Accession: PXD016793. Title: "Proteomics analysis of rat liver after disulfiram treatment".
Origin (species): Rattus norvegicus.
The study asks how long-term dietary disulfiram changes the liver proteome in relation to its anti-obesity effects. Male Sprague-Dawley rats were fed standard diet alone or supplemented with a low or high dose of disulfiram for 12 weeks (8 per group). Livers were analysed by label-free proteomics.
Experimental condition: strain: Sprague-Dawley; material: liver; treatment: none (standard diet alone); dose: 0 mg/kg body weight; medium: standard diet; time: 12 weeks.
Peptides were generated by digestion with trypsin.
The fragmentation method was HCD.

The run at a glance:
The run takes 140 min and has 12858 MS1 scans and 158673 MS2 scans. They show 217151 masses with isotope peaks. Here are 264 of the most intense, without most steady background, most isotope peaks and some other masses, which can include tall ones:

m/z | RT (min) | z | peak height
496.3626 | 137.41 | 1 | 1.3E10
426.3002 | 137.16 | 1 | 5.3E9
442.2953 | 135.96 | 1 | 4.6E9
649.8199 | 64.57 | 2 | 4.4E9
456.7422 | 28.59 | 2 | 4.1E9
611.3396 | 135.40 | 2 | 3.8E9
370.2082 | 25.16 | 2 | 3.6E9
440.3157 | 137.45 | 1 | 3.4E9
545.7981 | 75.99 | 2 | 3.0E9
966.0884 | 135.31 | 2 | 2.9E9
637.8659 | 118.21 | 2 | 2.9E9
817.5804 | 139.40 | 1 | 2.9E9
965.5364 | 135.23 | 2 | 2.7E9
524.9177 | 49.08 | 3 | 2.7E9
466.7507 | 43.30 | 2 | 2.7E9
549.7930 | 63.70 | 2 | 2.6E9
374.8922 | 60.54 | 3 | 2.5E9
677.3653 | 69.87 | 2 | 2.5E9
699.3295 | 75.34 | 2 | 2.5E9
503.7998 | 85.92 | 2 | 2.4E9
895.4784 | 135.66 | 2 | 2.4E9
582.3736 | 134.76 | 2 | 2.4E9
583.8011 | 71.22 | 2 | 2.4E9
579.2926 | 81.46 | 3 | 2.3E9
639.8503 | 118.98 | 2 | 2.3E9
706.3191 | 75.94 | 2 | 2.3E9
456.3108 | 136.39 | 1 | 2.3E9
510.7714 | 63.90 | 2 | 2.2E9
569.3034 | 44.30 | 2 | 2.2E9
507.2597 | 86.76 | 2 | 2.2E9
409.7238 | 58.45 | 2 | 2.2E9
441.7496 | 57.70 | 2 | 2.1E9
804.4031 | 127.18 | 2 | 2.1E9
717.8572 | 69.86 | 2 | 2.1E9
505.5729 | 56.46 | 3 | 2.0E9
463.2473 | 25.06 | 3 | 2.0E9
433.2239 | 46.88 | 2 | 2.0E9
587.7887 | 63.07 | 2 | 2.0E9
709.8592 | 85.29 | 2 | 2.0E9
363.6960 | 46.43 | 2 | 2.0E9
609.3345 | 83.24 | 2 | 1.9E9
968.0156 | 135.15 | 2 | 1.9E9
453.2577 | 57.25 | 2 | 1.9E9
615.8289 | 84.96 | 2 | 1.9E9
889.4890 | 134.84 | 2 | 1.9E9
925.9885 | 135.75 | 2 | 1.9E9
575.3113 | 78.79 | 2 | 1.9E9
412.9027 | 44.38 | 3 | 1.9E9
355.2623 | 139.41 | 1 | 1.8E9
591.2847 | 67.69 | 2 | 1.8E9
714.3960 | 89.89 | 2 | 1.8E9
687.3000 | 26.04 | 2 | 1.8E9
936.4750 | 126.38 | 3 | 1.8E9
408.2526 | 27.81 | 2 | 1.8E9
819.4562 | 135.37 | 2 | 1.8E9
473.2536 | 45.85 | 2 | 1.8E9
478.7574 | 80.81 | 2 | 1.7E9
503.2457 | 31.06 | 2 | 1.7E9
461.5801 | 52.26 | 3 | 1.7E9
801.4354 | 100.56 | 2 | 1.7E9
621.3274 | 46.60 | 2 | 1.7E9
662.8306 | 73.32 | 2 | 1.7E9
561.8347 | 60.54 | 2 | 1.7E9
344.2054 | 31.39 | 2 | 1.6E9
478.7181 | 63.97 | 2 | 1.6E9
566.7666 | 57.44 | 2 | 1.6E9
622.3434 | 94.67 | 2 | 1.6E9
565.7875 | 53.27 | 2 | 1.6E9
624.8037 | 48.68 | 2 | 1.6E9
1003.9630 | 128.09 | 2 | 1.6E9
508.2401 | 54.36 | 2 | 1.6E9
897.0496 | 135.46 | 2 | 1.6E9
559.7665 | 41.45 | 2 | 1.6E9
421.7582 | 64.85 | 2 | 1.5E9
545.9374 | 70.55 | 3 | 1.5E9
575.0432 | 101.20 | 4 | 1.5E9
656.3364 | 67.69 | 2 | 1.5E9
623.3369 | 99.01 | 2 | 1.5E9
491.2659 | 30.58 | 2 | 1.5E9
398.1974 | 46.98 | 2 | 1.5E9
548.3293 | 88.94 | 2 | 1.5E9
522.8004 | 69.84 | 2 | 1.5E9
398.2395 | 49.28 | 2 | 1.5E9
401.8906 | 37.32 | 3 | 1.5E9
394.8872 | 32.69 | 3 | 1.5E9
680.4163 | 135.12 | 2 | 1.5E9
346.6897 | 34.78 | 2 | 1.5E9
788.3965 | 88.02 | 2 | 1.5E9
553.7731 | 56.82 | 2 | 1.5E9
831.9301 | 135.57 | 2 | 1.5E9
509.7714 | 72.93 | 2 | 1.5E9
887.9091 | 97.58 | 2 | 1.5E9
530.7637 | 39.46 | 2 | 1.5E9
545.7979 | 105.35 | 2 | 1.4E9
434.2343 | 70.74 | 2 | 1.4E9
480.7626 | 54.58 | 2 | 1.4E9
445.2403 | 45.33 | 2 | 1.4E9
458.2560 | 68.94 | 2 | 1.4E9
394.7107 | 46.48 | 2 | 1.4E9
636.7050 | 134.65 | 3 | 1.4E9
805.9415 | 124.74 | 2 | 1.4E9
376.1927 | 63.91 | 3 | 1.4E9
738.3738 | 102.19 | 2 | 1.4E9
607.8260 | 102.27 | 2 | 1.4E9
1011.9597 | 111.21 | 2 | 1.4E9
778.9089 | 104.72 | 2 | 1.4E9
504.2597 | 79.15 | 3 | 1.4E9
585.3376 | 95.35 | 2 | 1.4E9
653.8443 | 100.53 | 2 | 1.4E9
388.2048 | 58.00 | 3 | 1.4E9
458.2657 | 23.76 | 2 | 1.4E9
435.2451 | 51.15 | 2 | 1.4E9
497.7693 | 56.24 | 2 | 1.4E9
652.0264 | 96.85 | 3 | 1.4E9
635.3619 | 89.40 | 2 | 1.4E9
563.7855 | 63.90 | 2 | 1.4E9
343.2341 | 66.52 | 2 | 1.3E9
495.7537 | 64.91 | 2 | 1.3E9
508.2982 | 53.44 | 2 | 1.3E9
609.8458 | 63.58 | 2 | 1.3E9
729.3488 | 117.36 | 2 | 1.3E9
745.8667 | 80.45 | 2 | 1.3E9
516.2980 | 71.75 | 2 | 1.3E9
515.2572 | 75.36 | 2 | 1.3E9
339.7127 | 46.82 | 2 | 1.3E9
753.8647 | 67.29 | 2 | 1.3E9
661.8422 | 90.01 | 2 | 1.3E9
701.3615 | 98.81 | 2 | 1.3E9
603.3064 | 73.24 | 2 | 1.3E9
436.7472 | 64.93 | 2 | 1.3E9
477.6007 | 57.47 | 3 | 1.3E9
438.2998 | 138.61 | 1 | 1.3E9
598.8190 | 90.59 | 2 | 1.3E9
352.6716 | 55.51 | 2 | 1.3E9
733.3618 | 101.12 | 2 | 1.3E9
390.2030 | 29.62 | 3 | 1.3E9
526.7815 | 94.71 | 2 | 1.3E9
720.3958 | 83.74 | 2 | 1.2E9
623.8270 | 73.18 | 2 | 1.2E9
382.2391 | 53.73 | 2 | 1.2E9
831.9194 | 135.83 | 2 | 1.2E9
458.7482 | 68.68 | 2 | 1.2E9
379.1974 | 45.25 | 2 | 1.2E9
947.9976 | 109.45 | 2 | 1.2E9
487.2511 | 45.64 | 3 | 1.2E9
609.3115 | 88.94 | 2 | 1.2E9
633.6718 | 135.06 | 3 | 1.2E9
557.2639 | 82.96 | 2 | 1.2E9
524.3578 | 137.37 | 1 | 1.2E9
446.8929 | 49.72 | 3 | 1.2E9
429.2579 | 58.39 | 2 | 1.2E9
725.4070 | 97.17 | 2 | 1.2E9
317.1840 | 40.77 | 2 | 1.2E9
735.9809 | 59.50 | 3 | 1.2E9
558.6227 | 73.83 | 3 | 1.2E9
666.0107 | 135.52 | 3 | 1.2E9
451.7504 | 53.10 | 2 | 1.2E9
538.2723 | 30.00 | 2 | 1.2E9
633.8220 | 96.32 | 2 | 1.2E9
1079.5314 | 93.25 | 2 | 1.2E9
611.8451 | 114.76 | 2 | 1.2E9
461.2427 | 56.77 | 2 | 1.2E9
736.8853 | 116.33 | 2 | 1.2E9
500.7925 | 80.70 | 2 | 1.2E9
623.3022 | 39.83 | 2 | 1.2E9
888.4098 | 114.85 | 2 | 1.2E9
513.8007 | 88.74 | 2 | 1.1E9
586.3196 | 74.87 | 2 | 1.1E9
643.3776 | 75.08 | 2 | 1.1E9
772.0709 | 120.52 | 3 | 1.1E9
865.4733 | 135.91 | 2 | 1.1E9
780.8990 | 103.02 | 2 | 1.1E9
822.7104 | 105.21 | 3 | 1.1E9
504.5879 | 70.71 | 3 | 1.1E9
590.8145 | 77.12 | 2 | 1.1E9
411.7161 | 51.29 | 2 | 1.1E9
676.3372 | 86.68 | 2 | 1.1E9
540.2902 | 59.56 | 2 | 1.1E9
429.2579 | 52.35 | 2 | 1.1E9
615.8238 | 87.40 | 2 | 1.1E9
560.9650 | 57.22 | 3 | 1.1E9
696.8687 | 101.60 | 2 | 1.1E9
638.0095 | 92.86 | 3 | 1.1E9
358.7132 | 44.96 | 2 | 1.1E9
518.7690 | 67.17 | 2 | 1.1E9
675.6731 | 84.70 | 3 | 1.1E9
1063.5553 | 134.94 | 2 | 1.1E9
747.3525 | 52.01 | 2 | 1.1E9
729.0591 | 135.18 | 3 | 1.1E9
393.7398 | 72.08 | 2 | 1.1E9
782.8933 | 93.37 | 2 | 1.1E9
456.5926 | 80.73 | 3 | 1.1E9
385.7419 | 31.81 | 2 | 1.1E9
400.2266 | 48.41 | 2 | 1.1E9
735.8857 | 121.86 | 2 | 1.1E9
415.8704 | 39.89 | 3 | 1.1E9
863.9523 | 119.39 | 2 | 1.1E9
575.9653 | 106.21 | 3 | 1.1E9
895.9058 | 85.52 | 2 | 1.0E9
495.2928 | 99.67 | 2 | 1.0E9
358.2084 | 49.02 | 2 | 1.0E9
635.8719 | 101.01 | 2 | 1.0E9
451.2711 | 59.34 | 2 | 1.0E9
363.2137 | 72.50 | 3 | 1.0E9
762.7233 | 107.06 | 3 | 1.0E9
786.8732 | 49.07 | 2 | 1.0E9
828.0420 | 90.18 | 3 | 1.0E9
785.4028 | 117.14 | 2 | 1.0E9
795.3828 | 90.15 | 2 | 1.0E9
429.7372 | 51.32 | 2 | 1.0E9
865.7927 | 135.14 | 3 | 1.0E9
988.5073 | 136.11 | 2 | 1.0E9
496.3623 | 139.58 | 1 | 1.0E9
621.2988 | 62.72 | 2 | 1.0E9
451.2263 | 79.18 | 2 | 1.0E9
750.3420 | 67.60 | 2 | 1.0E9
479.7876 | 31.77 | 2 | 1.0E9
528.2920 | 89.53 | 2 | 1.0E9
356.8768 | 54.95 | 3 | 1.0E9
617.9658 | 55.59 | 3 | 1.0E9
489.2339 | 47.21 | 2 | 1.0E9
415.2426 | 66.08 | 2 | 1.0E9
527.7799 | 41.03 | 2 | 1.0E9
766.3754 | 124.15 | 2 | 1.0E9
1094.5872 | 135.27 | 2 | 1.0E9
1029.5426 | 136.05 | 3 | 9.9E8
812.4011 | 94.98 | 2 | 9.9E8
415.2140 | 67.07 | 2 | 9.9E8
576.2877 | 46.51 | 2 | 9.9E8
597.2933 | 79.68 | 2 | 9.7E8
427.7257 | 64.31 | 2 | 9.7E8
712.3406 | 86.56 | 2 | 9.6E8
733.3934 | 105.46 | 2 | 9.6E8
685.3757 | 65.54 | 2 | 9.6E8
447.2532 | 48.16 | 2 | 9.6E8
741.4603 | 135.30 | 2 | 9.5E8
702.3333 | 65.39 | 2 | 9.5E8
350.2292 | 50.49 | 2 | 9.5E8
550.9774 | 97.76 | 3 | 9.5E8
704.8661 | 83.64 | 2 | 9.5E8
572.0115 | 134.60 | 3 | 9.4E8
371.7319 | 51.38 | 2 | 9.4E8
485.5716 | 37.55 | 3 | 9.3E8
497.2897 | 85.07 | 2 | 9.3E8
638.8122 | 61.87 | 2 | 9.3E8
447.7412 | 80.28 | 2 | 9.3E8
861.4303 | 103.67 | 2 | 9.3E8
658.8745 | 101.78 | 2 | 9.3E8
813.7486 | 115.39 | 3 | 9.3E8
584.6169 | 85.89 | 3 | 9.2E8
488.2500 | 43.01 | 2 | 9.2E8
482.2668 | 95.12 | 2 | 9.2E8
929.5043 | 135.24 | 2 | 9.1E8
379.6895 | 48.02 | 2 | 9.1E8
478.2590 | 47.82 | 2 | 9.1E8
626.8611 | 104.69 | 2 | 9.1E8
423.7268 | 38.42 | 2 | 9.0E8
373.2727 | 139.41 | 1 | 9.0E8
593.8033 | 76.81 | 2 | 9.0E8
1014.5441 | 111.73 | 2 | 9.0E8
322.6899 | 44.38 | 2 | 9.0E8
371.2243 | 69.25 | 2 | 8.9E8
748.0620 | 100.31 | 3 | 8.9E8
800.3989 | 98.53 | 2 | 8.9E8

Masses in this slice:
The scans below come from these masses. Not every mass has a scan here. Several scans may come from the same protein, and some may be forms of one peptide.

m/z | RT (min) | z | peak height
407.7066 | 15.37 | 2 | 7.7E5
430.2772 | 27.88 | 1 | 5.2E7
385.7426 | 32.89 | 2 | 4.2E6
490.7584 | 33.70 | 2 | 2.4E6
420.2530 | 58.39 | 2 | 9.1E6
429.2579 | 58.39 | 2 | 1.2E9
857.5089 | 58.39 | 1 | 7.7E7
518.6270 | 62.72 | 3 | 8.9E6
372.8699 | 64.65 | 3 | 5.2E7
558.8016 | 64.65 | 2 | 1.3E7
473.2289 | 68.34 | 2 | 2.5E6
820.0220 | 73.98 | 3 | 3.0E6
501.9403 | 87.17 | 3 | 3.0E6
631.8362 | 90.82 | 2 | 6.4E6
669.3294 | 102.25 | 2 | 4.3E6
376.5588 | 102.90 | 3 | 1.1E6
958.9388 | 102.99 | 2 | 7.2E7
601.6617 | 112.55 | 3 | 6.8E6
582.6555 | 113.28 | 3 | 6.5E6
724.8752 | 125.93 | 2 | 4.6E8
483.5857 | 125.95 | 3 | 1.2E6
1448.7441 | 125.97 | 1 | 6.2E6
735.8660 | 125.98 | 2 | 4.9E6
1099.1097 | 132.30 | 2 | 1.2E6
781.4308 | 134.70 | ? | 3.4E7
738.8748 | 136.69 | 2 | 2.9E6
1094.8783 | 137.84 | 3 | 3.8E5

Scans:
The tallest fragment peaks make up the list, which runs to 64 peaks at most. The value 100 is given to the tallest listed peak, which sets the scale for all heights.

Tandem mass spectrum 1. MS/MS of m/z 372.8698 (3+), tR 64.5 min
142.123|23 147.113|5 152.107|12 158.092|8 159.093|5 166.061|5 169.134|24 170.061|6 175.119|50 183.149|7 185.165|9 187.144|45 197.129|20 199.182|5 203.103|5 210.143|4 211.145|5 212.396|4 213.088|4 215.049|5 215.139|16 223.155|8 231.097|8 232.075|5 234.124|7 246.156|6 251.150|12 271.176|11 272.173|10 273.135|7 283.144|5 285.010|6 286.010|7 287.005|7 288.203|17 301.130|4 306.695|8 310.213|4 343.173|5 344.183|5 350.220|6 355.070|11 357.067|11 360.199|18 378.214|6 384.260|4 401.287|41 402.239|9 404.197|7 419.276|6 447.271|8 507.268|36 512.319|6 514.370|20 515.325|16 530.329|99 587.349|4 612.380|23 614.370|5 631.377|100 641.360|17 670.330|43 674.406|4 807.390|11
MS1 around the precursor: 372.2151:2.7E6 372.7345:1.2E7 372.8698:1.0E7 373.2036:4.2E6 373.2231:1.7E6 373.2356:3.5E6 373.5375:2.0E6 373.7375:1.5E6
Ranked matches:
1. PVLHYFNAR - 0.99
Peak identities:
| m/z | ion |
|---|---|
| 175.119 | y1 +R |
| 246.156 | y2 +A |
| 360.199 | y3 +N |
| 507.268 | y4 +F |
| 670.330 | y5 +Y |
| 807.390 | y6 +H |
| 404.197 | y6++ |
| 197.129 | b2 +PV |
| 310.213 | b3 +L |
| 447.271 | b4 +H |
| 158.092 | y1-NH3 |
| 343.173 | y3-NH3 |
| 169.134 | a2 |
| 419.276 | a4 |
| 350.220 | int VLH |

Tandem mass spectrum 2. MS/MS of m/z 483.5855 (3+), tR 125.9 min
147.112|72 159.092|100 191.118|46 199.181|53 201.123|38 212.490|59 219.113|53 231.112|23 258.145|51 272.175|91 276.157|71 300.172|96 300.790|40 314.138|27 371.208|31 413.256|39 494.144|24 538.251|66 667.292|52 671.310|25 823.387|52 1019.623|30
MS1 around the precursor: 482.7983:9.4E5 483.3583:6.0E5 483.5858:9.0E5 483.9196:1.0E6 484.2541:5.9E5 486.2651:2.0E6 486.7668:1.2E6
Ranked matches:
1. WLLAAAGVEFDEK - 0.99
Peak identities:
| m/z | ion |
|---|---|
| 147.112 | y1 +K |
| 276.157 | y2 +E |
| 538.251 | y4 +FD |
| 667.292 | y5 +E |
| 823.387 | y7 +GV |
| 300.172 | b2 +WL |
| 413.256 | b3 +L |
| 258.145 | y2-H2O |
| 272.175 | a2 |
| 159.092 | Imm-W |

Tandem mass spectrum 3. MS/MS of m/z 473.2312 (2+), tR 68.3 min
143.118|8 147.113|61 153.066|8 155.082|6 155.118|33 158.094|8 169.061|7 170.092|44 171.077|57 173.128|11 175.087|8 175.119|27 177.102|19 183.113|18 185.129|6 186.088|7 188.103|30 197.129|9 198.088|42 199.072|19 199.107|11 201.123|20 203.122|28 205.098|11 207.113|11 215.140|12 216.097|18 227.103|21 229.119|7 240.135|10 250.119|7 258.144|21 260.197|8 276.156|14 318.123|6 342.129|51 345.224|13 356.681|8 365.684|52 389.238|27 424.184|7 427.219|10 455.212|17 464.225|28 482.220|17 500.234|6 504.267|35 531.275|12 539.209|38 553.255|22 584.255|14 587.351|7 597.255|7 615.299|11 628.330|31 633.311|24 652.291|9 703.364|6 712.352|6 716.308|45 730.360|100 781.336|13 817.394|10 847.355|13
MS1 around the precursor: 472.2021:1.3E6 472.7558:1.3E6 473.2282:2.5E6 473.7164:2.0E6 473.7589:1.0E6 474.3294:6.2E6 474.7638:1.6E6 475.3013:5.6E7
Ranked matches:
1. QSPEDLEK - 0.99
Peak identities:
| m/z | ion |
|---|---|
| 147.113 | y1 +K |
| 276.156 | y2 +E |
| 389.238 | y3 +L |
| 504.267 | y4 +D |
| 633.311 | y5 +E |
| 730.360 | y6 +P |
| 365.684 | y6++ |
| 817.394 | y7 +S |
| 216.097 | b2 +QS |
| 258.144 | y2-H2O |
| 615.299 | y5-H2O |
| 712.352 | y6-H2O |
| 356.681 | y6-H2O++ |
| 198.088 | b2-H2O |
| 199.072 | b2-NH3 |
| 424.184 | b4-H2O |
| 539.209 | b5-H2O |
| 652.291 | b6-H2O |
| 781.336 | b7-H2O |
| 188.103 | a2 |
| 464.225 | precursor-H2O++ |
| 199.107 | int PE-CO |
| 201.123 | int DL-CO |
| 227.103 | int PE |
| 229.119 | int DL |
| 342.129 | int PED |
| 455.212 | int PEDL |
| 584.255 | int PEDLE |

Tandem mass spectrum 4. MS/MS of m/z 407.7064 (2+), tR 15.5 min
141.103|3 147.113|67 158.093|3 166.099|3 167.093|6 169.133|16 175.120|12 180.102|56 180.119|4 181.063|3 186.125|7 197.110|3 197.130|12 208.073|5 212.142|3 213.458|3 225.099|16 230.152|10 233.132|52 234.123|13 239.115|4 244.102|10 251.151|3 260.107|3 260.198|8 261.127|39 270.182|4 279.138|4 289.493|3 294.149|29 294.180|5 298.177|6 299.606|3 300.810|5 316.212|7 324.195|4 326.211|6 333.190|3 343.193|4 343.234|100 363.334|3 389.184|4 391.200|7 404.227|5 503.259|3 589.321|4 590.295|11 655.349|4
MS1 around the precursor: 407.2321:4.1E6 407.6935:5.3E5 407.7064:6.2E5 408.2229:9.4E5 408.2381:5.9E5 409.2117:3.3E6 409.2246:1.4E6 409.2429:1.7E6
Ranked matches: none found

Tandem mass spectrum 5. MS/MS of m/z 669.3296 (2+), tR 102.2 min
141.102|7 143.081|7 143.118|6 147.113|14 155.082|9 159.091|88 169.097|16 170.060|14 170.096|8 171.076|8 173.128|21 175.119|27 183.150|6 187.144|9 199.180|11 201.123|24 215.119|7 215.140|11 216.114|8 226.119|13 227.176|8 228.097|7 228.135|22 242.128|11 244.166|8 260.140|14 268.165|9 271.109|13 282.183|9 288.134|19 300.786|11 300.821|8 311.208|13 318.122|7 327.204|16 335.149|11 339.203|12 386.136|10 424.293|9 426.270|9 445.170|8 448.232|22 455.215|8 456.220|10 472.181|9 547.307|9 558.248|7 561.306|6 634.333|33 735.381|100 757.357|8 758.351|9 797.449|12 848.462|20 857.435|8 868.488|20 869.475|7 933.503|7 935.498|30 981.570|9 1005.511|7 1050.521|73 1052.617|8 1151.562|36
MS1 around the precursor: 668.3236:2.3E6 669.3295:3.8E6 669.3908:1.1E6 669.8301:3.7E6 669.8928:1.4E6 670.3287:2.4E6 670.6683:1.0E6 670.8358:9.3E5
Ranked matches:
1. WTDSITSVIC[Carbamidomethyl]R - 0.99
Peak identities:
| m/z | ion |
|---|---|
| 175.119 | y1 +R |
| 335.149 | y2 +C[Carbamidomethyl] |
| 448.232 | y3 +I |
| 634.333 | y5 +SV |
| 735.381 | y6 +T |
| 848.462 | y7 +I |
| 935.498 | y8 +S |
| 1050.521 | y9 +D |
| 1151.562 | y10 +T |
| 288.134 | b2 +WT |
| 318.122 | y2-NH3 |
| 472.181 | b4-H2O |
| 260.140 | a2 |
| 173.128 | int SI-CO |
| 187.144 | int IT-CO |
| 201.123 | int SI |
| 215.140 | int IT |
| 159.091 | Imm-W |

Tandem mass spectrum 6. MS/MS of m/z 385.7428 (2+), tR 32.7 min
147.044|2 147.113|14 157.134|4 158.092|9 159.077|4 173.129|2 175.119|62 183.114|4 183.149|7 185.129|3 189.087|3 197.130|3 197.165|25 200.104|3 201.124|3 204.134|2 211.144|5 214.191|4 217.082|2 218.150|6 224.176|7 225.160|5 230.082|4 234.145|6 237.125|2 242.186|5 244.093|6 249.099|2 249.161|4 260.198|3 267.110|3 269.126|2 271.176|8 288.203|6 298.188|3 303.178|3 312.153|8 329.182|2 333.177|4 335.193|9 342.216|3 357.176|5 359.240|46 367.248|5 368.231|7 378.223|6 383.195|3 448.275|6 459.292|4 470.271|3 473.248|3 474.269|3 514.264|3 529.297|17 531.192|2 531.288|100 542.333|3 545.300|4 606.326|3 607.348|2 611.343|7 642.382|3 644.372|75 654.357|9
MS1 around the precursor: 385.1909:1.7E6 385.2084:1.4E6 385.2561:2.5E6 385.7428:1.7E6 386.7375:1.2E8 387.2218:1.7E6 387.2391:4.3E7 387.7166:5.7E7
Ranked matches:
1. KLPVDAK - 0.90
Peak identities:
| m/z | ion |
|---|---|
| 147.113 | y1 +K |
| 218.150 | y2 +A |
| 333.177 | y3 +D |
| 529.297 | y5 +PV |
| 642.382 | y6 +L |
| 242.186 | b2 +KL |
| 201.124 | y2-NH3 |
| 224.176 | b2-H2O |
| 225.160 | b2-NH3 |
| 211.144 | b4-NH3++ |
| 607.348 | b6-NH3 |
| 214.191 | a2 |

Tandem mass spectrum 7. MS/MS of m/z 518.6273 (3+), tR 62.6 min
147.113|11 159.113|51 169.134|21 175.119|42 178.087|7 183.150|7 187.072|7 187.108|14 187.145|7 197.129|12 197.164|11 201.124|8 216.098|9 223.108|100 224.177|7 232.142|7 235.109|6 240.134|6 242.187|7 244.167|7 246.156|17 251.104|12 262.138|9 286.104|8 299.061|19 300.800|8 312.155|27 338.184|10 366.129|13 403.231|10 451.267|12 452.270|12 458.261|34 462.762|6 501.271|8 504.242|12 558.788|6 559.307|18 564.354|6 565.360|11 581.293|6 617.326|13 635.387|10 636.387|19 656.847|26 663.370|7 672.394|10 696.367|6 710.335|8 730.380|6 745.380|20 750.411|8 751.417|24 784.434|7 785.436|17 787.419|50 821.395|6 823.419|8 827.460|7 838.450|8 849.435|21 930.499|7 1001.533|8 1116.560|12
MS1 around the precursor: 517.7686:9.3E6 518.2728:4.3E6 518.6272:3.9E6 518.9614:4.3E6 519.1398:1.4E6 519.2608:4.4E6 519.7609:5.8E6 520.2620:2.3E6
Compared with scan 6, the neutral mass is about 783.39 Da heavier. Shared peaks include that scan's b2. Moved by the same mass: that scan's y1 to 930.499 (y7 here), y2 to 1001.533 (y8 here), y3 to 1116.560 (y9 here).
Ranked matches:
1. KLPVDAK[Carbamidomethyl]QIEEAR - 0.90
Peak identities:
| m/z | ion |
|---|---|
| 175.119 | y1 +R |
| 246.156 | y2 +A |
| 504.242 | y4 +EE |
| 617.326 | y5 +I |
| 745.380 | y6 +Q |
| 930.499 | y7 +K[Carbamidomethyl] |
| 1001.533 | y8 +A |
| 501.271 | y8++ |
| 1116.560 | y9 +D |
| 558.788 | y9++ |
| 656.847 | y11++ +PV |
| 242.187 | b2 +KL |
| 224.177 | b2-H2O |

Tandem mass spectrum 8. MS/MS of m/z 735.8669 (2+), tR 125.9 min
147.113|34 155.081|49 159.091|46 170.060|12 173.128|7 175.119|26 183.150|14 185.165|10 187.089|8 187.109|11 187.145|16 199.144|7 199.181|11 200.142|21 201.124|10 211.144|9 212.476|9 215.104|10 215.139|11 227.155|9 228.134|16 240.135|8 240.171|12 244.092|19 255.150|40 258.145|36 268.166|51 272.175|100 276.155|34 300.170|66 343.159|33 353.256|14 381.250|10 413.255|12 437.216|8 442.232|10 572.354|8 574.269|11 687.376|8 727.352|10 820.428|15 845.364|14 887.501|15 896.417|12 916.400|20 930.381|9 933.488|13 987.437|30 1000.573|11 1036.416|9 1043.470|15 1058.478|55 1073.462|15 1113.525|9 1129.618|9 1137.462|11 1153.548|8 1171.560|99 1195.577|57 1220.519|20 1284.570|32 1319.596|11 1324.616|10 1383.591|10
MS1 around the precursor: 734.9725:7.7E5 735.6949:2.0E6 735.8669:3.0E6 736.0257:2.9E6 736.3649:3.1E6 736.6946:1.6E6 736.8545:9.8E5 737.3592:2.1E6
Against scan 2, this peptide measures about 21.98 Da heavier. The peaks in common include scan 2's b2, b3, y1 and y2. Moved by the same mass: scan 2's y7 to 845.364.
Ranked matches:
1. WLLAAAGVEFDEK with a sodium ion in place of a proton (+21.982 Da); the site is not settled - 0.90
Peak identities:
| m/z | ion |
|---|---|
| 147.113 | y1 +K |
| 276.155 | y2 +E |
| 845.364 | y7 |
| 916.400 | y8 +A |
| 987.437 | y9 +A |
| 1058.478 | y10 +A |
| 1171.560 | y11 +L |
| 300.170 | b2 +WL |
| 413.255 | b3 +L |
| 933.488 | b9 |
| 1195.577 | b11 +FD |
| 1324.616 | b12 +E |
| 258.145 | y2-H2O |
| 1153.548 | y11-H2O |
| 272.175 | a2 |
| 727.352 | precursor-NH3++ |
| 228.134 | int AGV |
| 159.091 | Imm-W |

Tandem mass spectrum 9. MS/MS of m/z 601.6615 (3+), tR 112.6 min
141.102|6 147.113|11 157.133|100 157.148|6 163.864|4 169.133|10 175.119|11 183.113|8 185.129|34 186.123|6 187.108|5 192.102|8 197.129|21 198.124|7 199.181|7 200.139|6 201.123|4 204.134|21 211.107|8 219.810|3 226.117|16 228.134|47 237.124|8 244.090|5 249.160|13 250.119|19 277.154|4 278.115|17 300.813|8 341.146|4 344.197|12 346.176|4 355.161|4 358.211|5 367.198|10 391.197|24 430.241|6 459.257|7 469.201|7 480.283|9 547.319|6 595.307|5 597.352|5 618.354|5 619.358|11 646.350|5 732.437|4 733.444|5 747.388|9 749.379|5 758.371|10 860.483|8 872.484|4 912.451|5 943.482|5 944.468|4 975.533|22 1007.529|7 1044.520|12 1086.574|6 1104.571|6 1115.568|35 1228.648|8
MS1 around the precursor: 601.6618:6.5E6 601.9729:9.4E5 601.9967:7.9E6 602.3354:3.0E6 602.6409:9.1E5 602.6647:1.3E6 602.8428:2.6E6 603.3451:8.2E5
Ranked matches:
1. AILNYIATK[Carbamidomethyl]YDLYGK - 0.90
Peak identities:
| m/z | ion |
|---|---|
| 147.113 | y1 +K |
| 204.134 | y2 +G |
| 367.198 | y3 +Y |
| 480.283 | y4 +L |
| 595.307 | y5 +D |
| 758.371 | y6 +Y |
| 943.482 | y7 +K[Carbamidomethyl] |
| 1044.520 | y8 +T |
| 1115.568 | y9 +A |
| 1228.648 | y10 +I |
| 185.129 | b2 +AI |
| 860.483 | b8 |
| 186.123 | y2-H2O |
| 187.108 | y2-NH3 |
| 157.133 | a2 |
| 391.197 | int LNY |

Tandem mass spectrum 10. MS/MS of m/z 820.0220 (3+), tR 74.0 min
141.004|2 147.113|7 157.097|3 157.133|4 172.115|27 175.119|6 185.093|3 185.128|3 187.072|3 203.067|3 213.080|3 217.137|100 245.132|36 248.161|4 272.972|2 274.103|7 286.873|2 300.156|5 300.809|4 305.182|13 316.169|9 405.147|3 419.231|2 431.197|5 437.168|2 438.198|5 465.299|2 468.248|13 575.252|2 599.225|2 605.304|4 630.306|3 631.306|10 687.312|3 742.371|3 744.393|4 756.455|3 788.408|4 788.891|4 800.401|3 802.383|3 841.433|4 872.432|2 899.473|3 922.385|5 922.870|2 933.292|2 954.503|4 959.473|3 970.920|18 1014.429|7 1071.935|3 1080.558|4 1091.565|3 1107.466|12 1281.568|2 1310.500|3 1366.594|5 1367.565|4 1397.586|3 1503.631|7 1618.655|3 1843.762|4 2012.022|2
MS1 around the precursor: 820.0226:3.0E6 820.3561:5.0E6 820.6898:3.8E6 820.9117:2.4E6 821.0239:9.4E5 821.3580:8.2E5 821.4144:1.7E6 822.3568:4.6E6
Ranked matches:
1. MLADSPPQDHSC[Carbamidomethyl]C[Carbamidomethyl]SGALYYGTK - 0.99
Peak identities:
| m/z | ion |
|---|---|
| 147.113 | y1 +K |
| 248.161 | y2 +T |
| 305.182 | y3 +G |
| 468.248 | y4 +Y |
| 631.306 | y5 +Y |
| 744.393 | y6 +L |
| 959.473 | y9 +SGA |
| 1366.594 | y12 +SC[Carbamidomethyl]C[Carbamidomethyl] |
| 1503.631 | y13 +H |
| 1618.655 | y14 +D |
| 1843.762 | y16 +PQ |
| 922.385 | y16++ |
| 970.920 | y17++ +P |
| 1014.429 | y18++ +S |
| 1071.935 | y19++ +D |
| 1107.466 | y20++ +A |
| 245.132 | b2 +ML |
| 316.169 | b3 +A |
| 431.197 | b4 +D |
| 217.137 | a2 |
| 157.097 | int SP-CO |
| 157.133 | int LA-CO |
| 185.093 | int SP |
| 185.128 | int LA |
| 187.072 | int AD |
| 203.067 | int DS |
| 274.103 | int ADS |
| 300.156 | int LAD |
| 438.198 | int PPQD |
Likely co-fragmented peptide: YSGELHLVHWNSAK, 2+, precursor 820.91. Ions: b4 437.168, y5 605.304, b6 687.312, y7 841.433

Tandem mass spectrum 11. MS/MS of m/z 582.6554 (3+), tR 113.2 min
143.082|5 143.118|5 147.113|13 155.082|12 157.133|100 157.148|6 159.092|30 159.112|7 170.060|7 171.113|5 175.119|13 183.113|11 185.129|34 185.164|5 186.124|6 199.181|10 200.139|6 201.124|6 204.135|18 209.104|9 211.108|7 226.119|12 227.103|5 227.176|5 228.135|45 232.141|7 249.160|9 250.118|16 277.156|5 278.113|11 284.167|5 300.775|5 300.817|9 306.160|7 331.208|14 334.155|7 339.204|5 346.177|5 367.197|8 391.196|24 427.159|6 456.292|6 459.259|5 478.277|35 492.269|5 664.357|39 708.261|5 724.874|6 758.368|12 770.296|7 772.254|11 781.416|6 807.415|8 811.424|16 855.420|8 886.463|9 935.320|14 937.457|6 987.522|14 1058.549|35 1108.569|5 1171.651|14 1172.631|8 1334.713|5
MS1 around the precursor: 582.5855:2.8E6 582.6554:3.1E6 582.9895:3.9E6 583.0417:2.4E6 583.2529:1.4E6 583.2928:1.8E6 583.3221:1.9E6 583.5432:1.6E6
Compared with scan 9, the neutral mass is about 57.02 Da lighter. The peaks in common include scan 9's b2, y1, y2, y3 and y6. Moved by the same mass: scan 9's y7 to 886.463, y8 to 987.522, y9 to 1058.549, y10 to 1171.651.
Ranked matches:
1. AILNYIATKYDLYGK - 0.99
Peak identities:
| m/z | ion |
|---|---|
| 147.113 | y1 +K |
| 204.135 | y2 +G |
| 367.197 | y3 +Y |
| 758.368 | y6 +YDL |
| 886.463 | y7 +K |
| 987.522 | y8 +T |
| 1058.549 | y9 +A |
| 1171.651 | y10 +I |
| 1334.713 | y11 +Y |
| 724.874 | y12++ +N |
| 781.416 | y13++ +L |
| 185.129 | b2 +AI |
| 186.124 | y2-H2O |
| 157.133 | a2 |
| 391.196 | int LNY |
Likely co-fragmented peptide: AHM[Oxidation]DEDGYFWFVGR, 3+, precursor 582.58. Ions: y1 175.119, b2 209.104, y2 232.141, y3 331.208, y4 478.277, y5 664.357, b7 772.254, y6 811.424, b8 935.320

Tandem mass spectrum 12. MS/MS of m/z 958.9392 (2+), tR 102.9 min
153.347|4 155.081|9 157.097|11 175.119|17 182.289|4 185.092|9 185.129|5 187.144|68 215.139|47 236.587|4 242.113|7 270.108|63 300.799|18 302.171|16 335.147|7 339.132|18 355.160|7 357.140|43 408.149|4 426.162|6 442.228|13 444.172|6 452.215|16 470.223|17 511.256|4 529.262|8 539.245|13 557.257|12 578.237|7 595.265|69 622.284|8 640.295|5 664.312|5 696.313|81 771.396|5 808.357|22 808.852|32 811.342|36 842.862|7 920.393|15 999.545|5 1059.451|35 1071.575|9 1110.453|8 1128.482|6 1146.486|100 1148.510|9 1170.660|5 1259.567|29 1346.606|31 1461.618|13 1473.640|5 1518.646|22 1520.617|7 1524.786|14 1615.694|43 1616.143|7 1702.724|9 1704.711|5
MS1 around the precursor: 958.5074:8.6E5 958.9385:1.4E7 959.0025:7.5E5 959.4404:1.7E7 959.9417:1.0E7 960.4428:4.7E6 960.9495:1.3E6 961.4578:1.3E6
Ranked matches:
1. TLSPGDSLSTFDTPYC[Carbamidomethyl]R - 0.75
Peak identities:
| m/z | ion |
|---|---|
| 175.119 | y1 +R |
| 335.147 | y2 +C[Carbamidomethyl] |
| 595.265 | y4 +PY |
| 696.313 | y5 +T |
| 811.342 | y6 +D |
| 1059.451 | y8 +TF |
| 1146.486 | y9 +S |
| 1259.567 | y10 +L |
| 1346.606 | y11 +S |
| 1461.618 | y12 +D |
| 1518.646 | y13 +G |
| 1615.694 | y14 +P |
| 808.357 | y14++ |
| 1702.724 | y15 +S |
| 215.139 | b2 +TL |
| 302.171 | b3 +S |
| 771.396 | b8 |
| 578.237 | y4-NH3 |
| 1128.482 | y9-H2O |
| 842.862 | y15-H2O++ |
| 640.295 | b7-H2O |
| 187.144 | a2 |
| 155.081 | int PG |
| 157.097 | int SP-CO |
| 185.092 | int SP |
| 242.113 | int SPG |
| 270.108 | int PGD |
| 357.140 | int SPGD |
| 470.223 | int PGDSL |
| 557.257 | int PGDSLS |
| 808.852 | y14++ isotope |

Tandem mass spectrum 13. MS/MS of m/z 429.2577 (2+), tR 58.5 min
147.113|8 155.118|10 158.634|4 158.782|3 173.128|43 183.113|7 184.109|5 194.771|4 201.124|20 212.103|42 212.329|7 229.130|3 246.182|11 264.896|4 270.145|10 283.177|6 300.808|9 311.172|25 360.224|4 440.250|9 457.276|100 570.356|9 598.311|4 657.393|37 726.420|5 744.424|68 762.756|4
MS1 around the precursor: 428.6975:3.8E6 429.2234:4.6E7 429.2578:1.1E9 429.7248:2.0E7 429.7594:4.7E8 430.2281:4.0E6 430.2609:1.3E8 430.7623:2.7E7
Ranked matches:
1. ISSLPNVK - 0.99
Peak identities:
| m/z | ion |
|---|---|
| 147.113 | y1 +K |
| 246.182 | y2 +V |
| 360.224 | y3 +N |
| 457.276 | y4 +P |
| 570.356 | y5 +L |
| 657.393 | y6 +S |
| 744.424 | y7 +S |
| 201.124 | b2 +IS |
| 440.250 | y4-NH3 |
| 726.420 | y7-H2O |
| 183.113 | b2-H2O |
| 270.145 | b3-H2O |
| 173.128 | a2 |
| 184.109 | int PN-CO |
| 212.103 | int PN |
| 311.172 | int PNV |

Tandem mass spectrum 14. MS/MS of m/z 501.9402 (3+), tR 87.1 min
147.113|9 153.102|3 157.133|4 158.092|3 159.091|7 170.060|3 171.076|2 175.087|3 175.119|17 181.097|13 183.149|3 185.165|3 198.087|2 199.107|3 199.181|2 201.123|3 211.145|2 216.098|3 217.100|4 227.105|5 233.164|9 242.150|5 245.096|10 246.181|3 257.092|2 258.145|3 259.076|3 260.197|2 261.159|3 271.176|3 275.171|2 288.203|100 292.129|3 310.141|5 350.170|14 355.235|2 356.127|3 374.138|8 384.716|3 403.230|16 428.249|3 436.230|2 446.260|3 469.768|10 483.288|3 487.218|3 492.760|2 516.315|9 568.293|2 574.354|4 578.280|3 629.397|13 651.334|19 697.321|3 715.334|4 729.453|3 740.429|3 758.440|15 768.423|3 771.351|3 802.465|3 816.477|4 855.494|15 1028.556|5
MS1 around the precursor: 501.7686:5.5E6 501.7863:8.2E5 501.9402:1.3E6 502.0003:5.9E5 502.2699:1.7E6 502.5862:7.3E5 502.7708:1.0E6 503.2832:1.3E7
Ranked matches:
1. FIQSPEDLEK[Carbamidomethyl]LK - 0.35
Peak identities:
| m/z | ion |
|---|---|
| 147.113 | y1 +K |
| 260.197 | y2 +L |
| 574.354 | y4 +EK[Carbamidomethyl] |
| 802.465 | y6 +DL |
| 1028.556 | y8 +PE |
| 261.159 | b2 +FI |
| 233.164 | a2 |

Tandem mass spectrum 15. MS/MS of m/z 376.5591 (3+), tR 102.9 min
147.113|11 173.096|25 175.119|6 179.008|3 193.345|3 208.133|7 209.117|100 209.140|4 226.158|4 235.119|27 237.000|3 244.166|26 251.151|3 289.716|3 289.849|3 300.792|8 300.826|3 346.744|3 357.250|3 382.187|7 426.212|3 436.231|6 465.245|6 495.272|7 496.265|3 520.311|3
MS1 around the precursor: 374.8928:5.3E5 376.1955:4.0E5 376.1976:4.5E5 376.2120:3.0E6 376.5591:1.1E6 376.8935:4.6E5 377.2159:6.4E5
Ranked matches:
1. PHFIIYLPK - 0.99
Peak identities:
| m/z | ion |
|---|---|
| 147.113 | y1 +K |
| 244.166 | y2 +P |
| 357.250 | y3 +L |
| 520.311 | y4 +Y |
| 235.119 | b2 +PH |
| 382.187 | b3 +F |
| 495.272 | b4 +I |

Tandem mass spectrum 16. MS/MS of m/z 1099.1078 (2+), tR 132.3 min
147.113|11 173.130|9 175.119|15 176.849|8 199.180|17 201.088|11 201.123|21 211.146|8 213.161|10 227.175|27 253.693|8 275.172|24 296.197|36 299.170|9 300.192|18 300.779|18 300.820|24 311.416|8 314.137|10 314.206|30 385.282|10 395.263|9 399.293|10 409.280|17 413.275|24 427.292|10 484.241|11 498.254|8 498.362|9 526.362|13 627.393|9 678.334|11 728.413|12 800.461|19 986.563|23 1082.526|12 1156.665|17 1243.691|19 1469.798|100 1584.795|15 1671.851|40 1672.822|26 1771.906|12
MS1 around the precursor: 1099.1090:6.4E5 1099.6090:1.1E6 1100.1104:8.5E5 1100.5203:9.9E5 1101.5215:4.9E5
Ranked matches:
1. ILSLVSDPESGLSVNGQLIGAK - 0.99
Peak identities:
| m/z | ion |
|---|---|
| 147.113 | y1 +K |
| 275.172 | y3 +GA |
| 800.461 | y8 |
| 986.563 | y10 +SV |
| 1156.665 | y12 +GL |
| 1243.691 | y13 +S |
| 1469.798 | y15 +PE |
| 1671.851 | y17 +SD |
| 227.175 | b2 +IL |
| 314.206 | b3 +S |
| 427.292 | b4 +L |
| 526.362 | b5 +V |
| 728.413 | b7 +SD |
| 201.123 | y2-NH3 |
| 296.197 | b3-H2O |
| 409.280 | b4-H2O |
| 199.180 | a2 |
| 399.293 | a4 |
| 498.362 | a5 |
| 213.161 | int LV |
| 299.170 | int GQL |
| 300.192 | int SLV |
| 413.275 | int LSLV |
| 484.241 | int PESGL |

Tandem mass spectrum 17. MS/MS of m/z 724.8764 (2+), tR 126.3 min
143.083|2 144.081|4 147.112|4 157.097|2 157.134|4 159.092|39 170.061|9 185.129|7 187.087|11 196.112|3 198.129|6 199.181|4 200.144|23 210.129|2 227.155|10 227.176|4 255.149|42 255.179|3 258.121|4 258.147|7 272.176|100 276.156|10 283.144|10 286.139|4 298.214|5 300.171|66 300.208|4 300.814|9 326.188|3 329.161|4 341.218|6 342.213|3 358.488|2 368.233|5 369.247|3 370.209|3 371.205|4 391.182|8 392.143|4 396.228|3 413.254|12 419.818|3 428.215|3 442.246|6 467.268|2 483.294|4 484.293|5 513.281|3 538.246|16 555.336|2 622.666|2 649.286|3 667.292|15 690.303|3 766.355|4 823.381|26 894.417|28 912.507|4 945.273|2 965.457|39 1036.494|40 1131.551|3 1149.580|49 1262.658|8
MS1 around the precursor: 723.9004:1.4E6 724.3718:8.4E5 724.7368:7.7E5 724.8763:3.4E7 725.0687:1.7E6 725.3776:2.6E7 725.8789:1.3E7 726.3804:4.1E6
The same neutral mass as scan 2, in a different charge state and at about the same time. Shared peaks include scan 2's b2, b3, y1, y2, y4, y5 and y7.
Ranked matches:
1. WLLAAAGVEFDEK - 0.99
Peak identities:
| m/z | ion |
|---|---|
| 147.112 | y1 +K |
| 276.156 | y2 +E |
| 391.182 | y3 +D |
| 538.246 | y4 +F |
| 667.292 | y5 +E |
| 766.355 | y6 +V |
| 823.381 | y7 +G |
| 894.417 | y8 +A |
| 965.457 | y9 +A |
| 1036.494 | y10 +A |
| 1149.580 | y11 +L |
| 1262.658 | y12 +L |
| 300.171 | b2 +WL |
| 413.254 | b3 +L |
| 484.293 | b4 +A |
| 555.336 | b5 +A |
| 258.147 | y2-H2O |
| 649.286 | y5-H2O |
| 1131.551 | y11-H2O |
| 272.176 | a2 |
| 143.083 | int AA |
| 157.097 | int GV |
| 157.134 | int LA-CO |
| 185.129 | int LA |
| 199.181 | int LL-CO |
| 227.176 | int LL |
| 286.139 | int GVE |
| 298.214 | int LLA |
| 369.247 | int LLAA |
| 392.143 | int EFD |
| 159.092 | Imm-W |

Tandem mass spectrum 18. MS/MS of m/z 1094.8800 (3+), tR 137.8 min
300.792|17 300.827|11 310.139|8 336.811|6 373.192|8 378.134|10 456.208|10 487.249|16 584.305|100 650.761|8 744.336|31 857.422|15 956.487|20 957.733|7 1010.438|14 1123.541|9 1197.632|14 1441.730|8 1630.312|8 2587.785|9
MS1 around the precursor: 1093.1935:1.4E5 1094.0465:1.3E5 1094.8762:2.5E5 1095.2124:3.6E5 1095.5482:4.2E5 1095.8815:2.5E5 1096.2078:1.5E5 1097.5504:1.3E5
Ranked matches:
1. ALIDM[Oxidation]YTEGILDLTEMIM[Oxidation]QLVIC[Carbamidomethyl]PPDQK - 0.45
2. ALIDM[Oxidation]YTEGILDLTEM[Oxidation]IMQLVIC[Carbamidomethyl]PPDQK - 0.45
Peak identities for the first candidate:
| m/z | ion |
|---|---|
| 487.249 | y4 |
| 584.305 | y5 +P |
| 744.336 | y6 +C[Carbamidomethyl] |
| 857.422 | y7 +I |
| 956.487 | y8 +V |
| 1197.632 | y10 +QL |
| 1010.438 | b9 |
| 1123.541 | b10 +I |
| 310.139 | int PPD |
| 373.192 | int VIC[Carbamidomethyl] |

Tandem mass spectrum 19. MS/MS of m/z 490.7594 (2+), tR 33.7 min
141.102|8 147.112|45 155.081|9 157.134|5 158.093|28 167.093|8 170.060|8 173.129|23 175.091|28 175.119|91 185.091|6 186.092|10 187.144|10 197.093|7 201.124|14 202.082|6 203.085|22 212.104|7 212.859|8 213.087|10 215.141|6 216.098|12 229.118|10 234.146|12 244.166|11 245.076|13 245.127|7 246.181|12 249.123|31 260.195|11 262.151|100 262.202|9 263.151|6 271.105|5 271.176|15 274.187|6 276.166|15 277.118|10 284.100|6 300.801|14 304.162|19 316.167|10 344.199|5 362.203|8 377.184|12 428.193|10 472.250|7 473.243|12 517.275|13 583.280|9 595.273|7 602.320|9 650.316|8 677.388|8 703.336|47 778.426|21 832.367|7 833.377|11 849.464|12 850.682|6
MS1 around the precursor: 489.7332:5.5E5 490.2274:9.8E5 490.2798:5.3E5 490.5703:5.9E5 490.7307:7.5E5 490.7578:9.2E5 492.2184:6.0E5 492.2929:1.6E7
Ranked matches:
1. MATTTIQSK - 0.99
Peak identities:
| m/z | ion |
|---|---|
| 147.112 | y1 +K |
| 234.146 | y2 +S |
| 362.203 | y3 +Q |
| 677.388 | y6 +TTI |
| 778.426 | y7 +T |
| 849.464 | y8 +A |
| 203.085 | b2 +MA |
| 344.199 | y3-H2O |
| 175.091 | a2 |

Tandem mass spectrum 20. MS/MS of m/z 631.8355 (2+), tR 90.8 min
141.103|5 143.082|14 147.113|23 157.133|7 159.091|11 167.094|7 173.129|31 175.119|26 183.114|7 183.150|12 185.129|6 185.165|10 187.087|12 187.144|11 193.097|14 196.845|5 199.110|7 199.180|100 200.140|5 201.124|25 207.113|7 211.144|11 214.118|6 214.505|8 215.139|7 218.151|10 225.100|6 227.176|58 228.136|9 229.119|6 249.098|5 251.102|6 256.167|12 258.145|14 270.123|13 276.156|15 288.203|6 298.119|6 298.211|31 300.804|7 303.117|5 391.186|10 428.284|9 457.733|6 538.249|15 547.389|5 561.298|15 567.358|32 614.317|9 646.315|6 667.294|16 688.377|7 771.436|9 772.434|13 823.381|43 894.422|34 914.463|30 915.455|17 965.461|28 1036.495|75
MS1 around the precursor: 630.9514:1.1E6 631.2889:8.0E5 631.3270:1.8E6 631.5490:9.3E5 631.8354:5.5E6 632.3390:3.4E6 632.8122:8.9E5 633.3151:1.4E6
Relative to scan 2, the neutral mass is about 186.08 Da lighter. Shared peaks include scan 2's y1, y2, y4, y5 and y7. Moved by the same mass: that scan's b3 to 227.176 (b2 here).
Ranked matches:
1. LLAAAGVEFDEK - 0.99
Peak identities:
| m/z | ion |
|---|---|
| 147.113 | y1 +K |
| 276.156 | y2 +E |
| 391.186 | y3 +D |
| 538.249 | y4 +F |
| 667.294 | y5 +E |
| 823.381 | y7 +GV |
| 894.422 | y8 +A |
| 965.461 | y9 +A |
| 1036.495 | y10 +A |
| 227.176 | b2 +LL |
| 298.211 | b3 +A |
| 258.145 | y2-H2O |
| 199.180 | a2 |
| 143.082 | int AA |
| 157.133 | int LA-CO |
| 185.129 | int LA |
| 201.124 | int VE-CO |
| 214.118 | int AAA |
| 228.136 | int AGV |
| 229.119 | int VE |
| 256.167 | int LAA |

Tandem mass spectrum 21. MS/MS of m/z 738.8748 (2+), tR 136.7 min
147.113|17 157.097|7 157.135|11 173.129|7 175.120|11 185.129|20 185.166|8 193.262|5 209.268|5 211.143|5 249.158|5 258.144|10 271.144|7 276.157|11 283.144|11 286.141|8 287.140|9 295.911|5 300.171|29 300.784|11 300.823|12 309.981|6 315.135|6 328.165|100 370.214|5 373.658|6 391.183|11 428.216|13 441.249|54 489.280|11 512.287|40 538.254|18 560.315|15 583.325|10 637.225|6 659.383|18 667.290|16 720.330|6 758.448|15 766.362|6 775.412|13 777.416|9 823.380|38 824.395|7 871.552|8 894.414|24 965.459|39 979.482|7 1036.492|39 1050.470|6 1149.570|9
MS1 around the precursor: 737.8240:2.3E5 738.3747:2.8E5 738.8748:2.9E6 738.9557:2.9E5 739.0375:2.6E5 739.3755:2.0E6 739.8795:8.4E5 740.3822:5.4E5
Against scan 17, the neutral mass is about 28.00 Da heavier. Recurring here: that scan's y4, y5, y6, y7, y8, y9, y10 and y11. Moved by the same mass: scan 17's b2 to 328.165, b3 to 441.249, b4 to 512.287, b5 to 583.325.
Ranked matches:
1. [Formyl]-WLLAAAGVEFDEK - 0.90
Peak identities:
| m/z | ion |
|---|---|
| 147.113 | y1 +K |
| 276.157 | y2 +E |
| 391.183 | y3 +D |
| 538.254 | y4 +F |
| 667.290 | y5 +E |
| 766.362 | y6 +V |
| 823.380 | y7 +G |
| 894.414 | y8 +A |
| 965.459 | y9 +A |
| 1036.492 | y10 +A |
| 1149.570 | y11 +L |
| 328.165 | b2 +[Formyl]-WL |
| 441.249 | b3 +L |
| 512.287 | b4 +A |
| 583.325 | b5 +A |
| 258.144 | y2-H2O |
| 300.171 | a2 |
| 157.097 | int GV |
| 157.135 | int LA-CO |
| 185.129 | int LA |
| 286.141 | int GVE |

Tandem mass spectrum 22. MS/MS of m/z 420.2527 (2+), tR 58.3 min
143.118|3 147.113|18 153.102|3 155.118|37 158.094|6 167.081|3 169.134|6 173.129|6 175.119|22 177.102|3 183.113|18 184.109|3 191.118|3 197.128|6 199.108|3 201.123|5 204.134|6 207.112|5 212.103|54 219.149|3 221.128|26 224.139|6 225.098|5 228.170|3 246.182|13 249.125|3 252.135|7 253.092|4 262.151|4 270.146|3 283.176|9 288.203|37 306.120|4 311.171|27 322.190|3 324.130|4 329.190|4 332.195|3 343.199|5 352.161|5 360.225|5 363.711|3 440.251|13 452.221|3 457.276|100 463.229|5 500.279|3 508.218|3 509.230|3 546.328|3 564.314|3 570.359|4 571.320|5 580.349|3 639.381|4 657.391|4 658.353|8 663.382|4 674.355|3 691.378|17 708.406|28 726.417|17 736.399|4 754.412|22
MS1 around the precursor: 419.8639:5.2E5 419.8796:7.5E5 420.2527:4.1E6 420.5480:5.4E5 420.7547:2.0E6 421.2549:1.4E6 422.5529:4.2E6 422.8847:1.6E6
Relative to scan 13, the neutral mass is about 18.01 Da lighter. The peaks in common include scan 13's y1, y2, y3, y4, y5 and y6. Shifted by that mass: that scan's b2 to 183.113, y7 to 726.417.
Ranked matches:
1. IS[Dehydrated]SLPNVK - 0.65
2. ISS[Dehydrated]LPNVK - 0.25
Peak identities for the first candidate:
| m/z | ion |
|---|---|
| 147.113 | y1 +K |
| 246.182 | y2 +V |
| 360.225 | y3 +N |
| 457.276 | y4 +P |
| 570.359 | y5 +L |
| 657.391 | y6 +S |
| 726.417 | y7 +S[Dehydrated] |
| 363.711 | y7++ |
| 183.113 | b2 +IS[Dehydrated] |
| 270.146 | b3 +S |
| 228.170 | y2-H2O |
| 343.199 | y3-NH3 |
| 440.251 | y4-NH3 |
| 639.381 | y6-H2O |
| 708.406 | y7-H2O |
| 252.135 | b3-H2O |
| 155.118 | a2 |
| 173.129 | int SL-CO |
| 184.109 | int PN-CO |
| 201.123 | int SL |
| 212.103 | int PN |
| 311.171 | int PNV |

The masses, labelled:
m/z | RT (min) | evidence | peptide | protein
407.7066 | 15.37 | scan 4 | unknown | -
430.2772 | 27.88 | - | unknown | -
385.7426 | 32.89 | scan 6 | KLPVDAK | Gsta1
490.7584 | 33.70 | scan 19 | MATTTIQSK | Itih2
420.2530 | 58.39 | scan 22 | IS[Dehydrated]SLPNVK (site uncertain) | Gsta1 (or a close relative)
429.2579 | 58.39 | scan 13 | ISSLPNVK | Gsta1 (or a close relative)
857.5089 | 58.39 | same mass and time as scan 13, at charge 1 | ISSLPNVK | Gsta1 (or a close relative)
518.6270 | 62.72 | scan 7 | KLPVDAK[Carbamidomethyl]QIEEAR | Gsta1
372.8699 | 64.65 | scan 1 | PVLHYFNAR | Gsta1 (or a close relative)
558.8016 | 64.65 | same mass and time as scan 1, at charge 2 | PVLHYFNAR | Gsta1 (or a close relative)
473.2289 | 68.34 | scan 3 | QSPEDLEK | Gsta1 (or a close relative)
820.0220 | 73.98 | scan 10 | MLADSPPQDHSC[Carbamidomethyl]C[Carbamidomethyl]SGALYYGTK | Itih2
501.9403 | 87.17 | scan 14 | FIQSPEDLEK[Carbamidomethyl]LK (only a guess) | Gsta1, if the peptide is right
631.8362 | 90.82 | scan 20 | LLAAAGVEFDEK | Gsta1
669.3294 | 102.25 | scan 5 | WTDSITSVIC[Carbamidomethyl]R | Susd2
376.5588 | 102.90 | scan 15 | PHFIIYLPK | Itih2
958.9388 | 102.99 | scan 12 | TLSPGDSLSTFDTPYC[Carbamidomethyl]R (uncertain) | -
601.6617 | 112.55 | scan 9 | AILNYIATK[Carbamidomethyl]YDLYGK | Gsta1 (or a close relative)
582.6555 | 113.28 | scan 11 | AILNYIATKYDLYGK | Gsta1 (or a close relative)
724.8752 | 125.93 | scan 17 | WLLAAAGVEFDEK | Gsta1
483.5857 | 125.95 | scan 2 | WLLAAAGVEFDEK | Gsta1
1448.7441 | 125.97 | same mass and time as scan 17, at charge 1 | WLLAAAGVEFDEK | Gsta1
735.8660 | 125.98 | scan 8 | WLLAAAGVEFDEK + a sodium ion in place of a proton (+21.982 Da) (site open) | Gsta1
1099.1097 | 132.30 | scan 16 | ILSLVSDPESGLSVNGQLIGAK | Itih2
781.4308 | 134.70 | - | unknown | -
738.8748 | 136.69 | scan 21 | [Formyl]-WLLAAAGVEFDEK | Gsta1
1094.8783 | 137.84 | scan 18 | ALIDM[Oxidation]YTEGILDLTEMIM[Oxidation]QLVIC[Carbamidomethyl]PPDQK (site uncertain) | Gsta1

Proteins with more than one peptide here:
- Scans 1, 2, 3, 6, 7, 8, 9, 11, 13, 17, 18, 20, 21 and 22: 9 peptides of Glutathione S-transferase alpha-1 (Gsta1, P00502). These scans cover residues 5-13, 21-33, 36-43, 70-84, 90-117, 188-195 and 205-217 of its 222 residues. 4 of the peptides could also come from a close relative. Scan 14 may belong here too.
- Scans 10, 15, 16 and 19: 4 peptides of Inter-alpha-trypsin inhibitor heavy chain 2 (Itih2, A0A8I5ZVC4). These scans cover residues 89-97, 643-664, 707-715 and 731-752 of its 950 residues.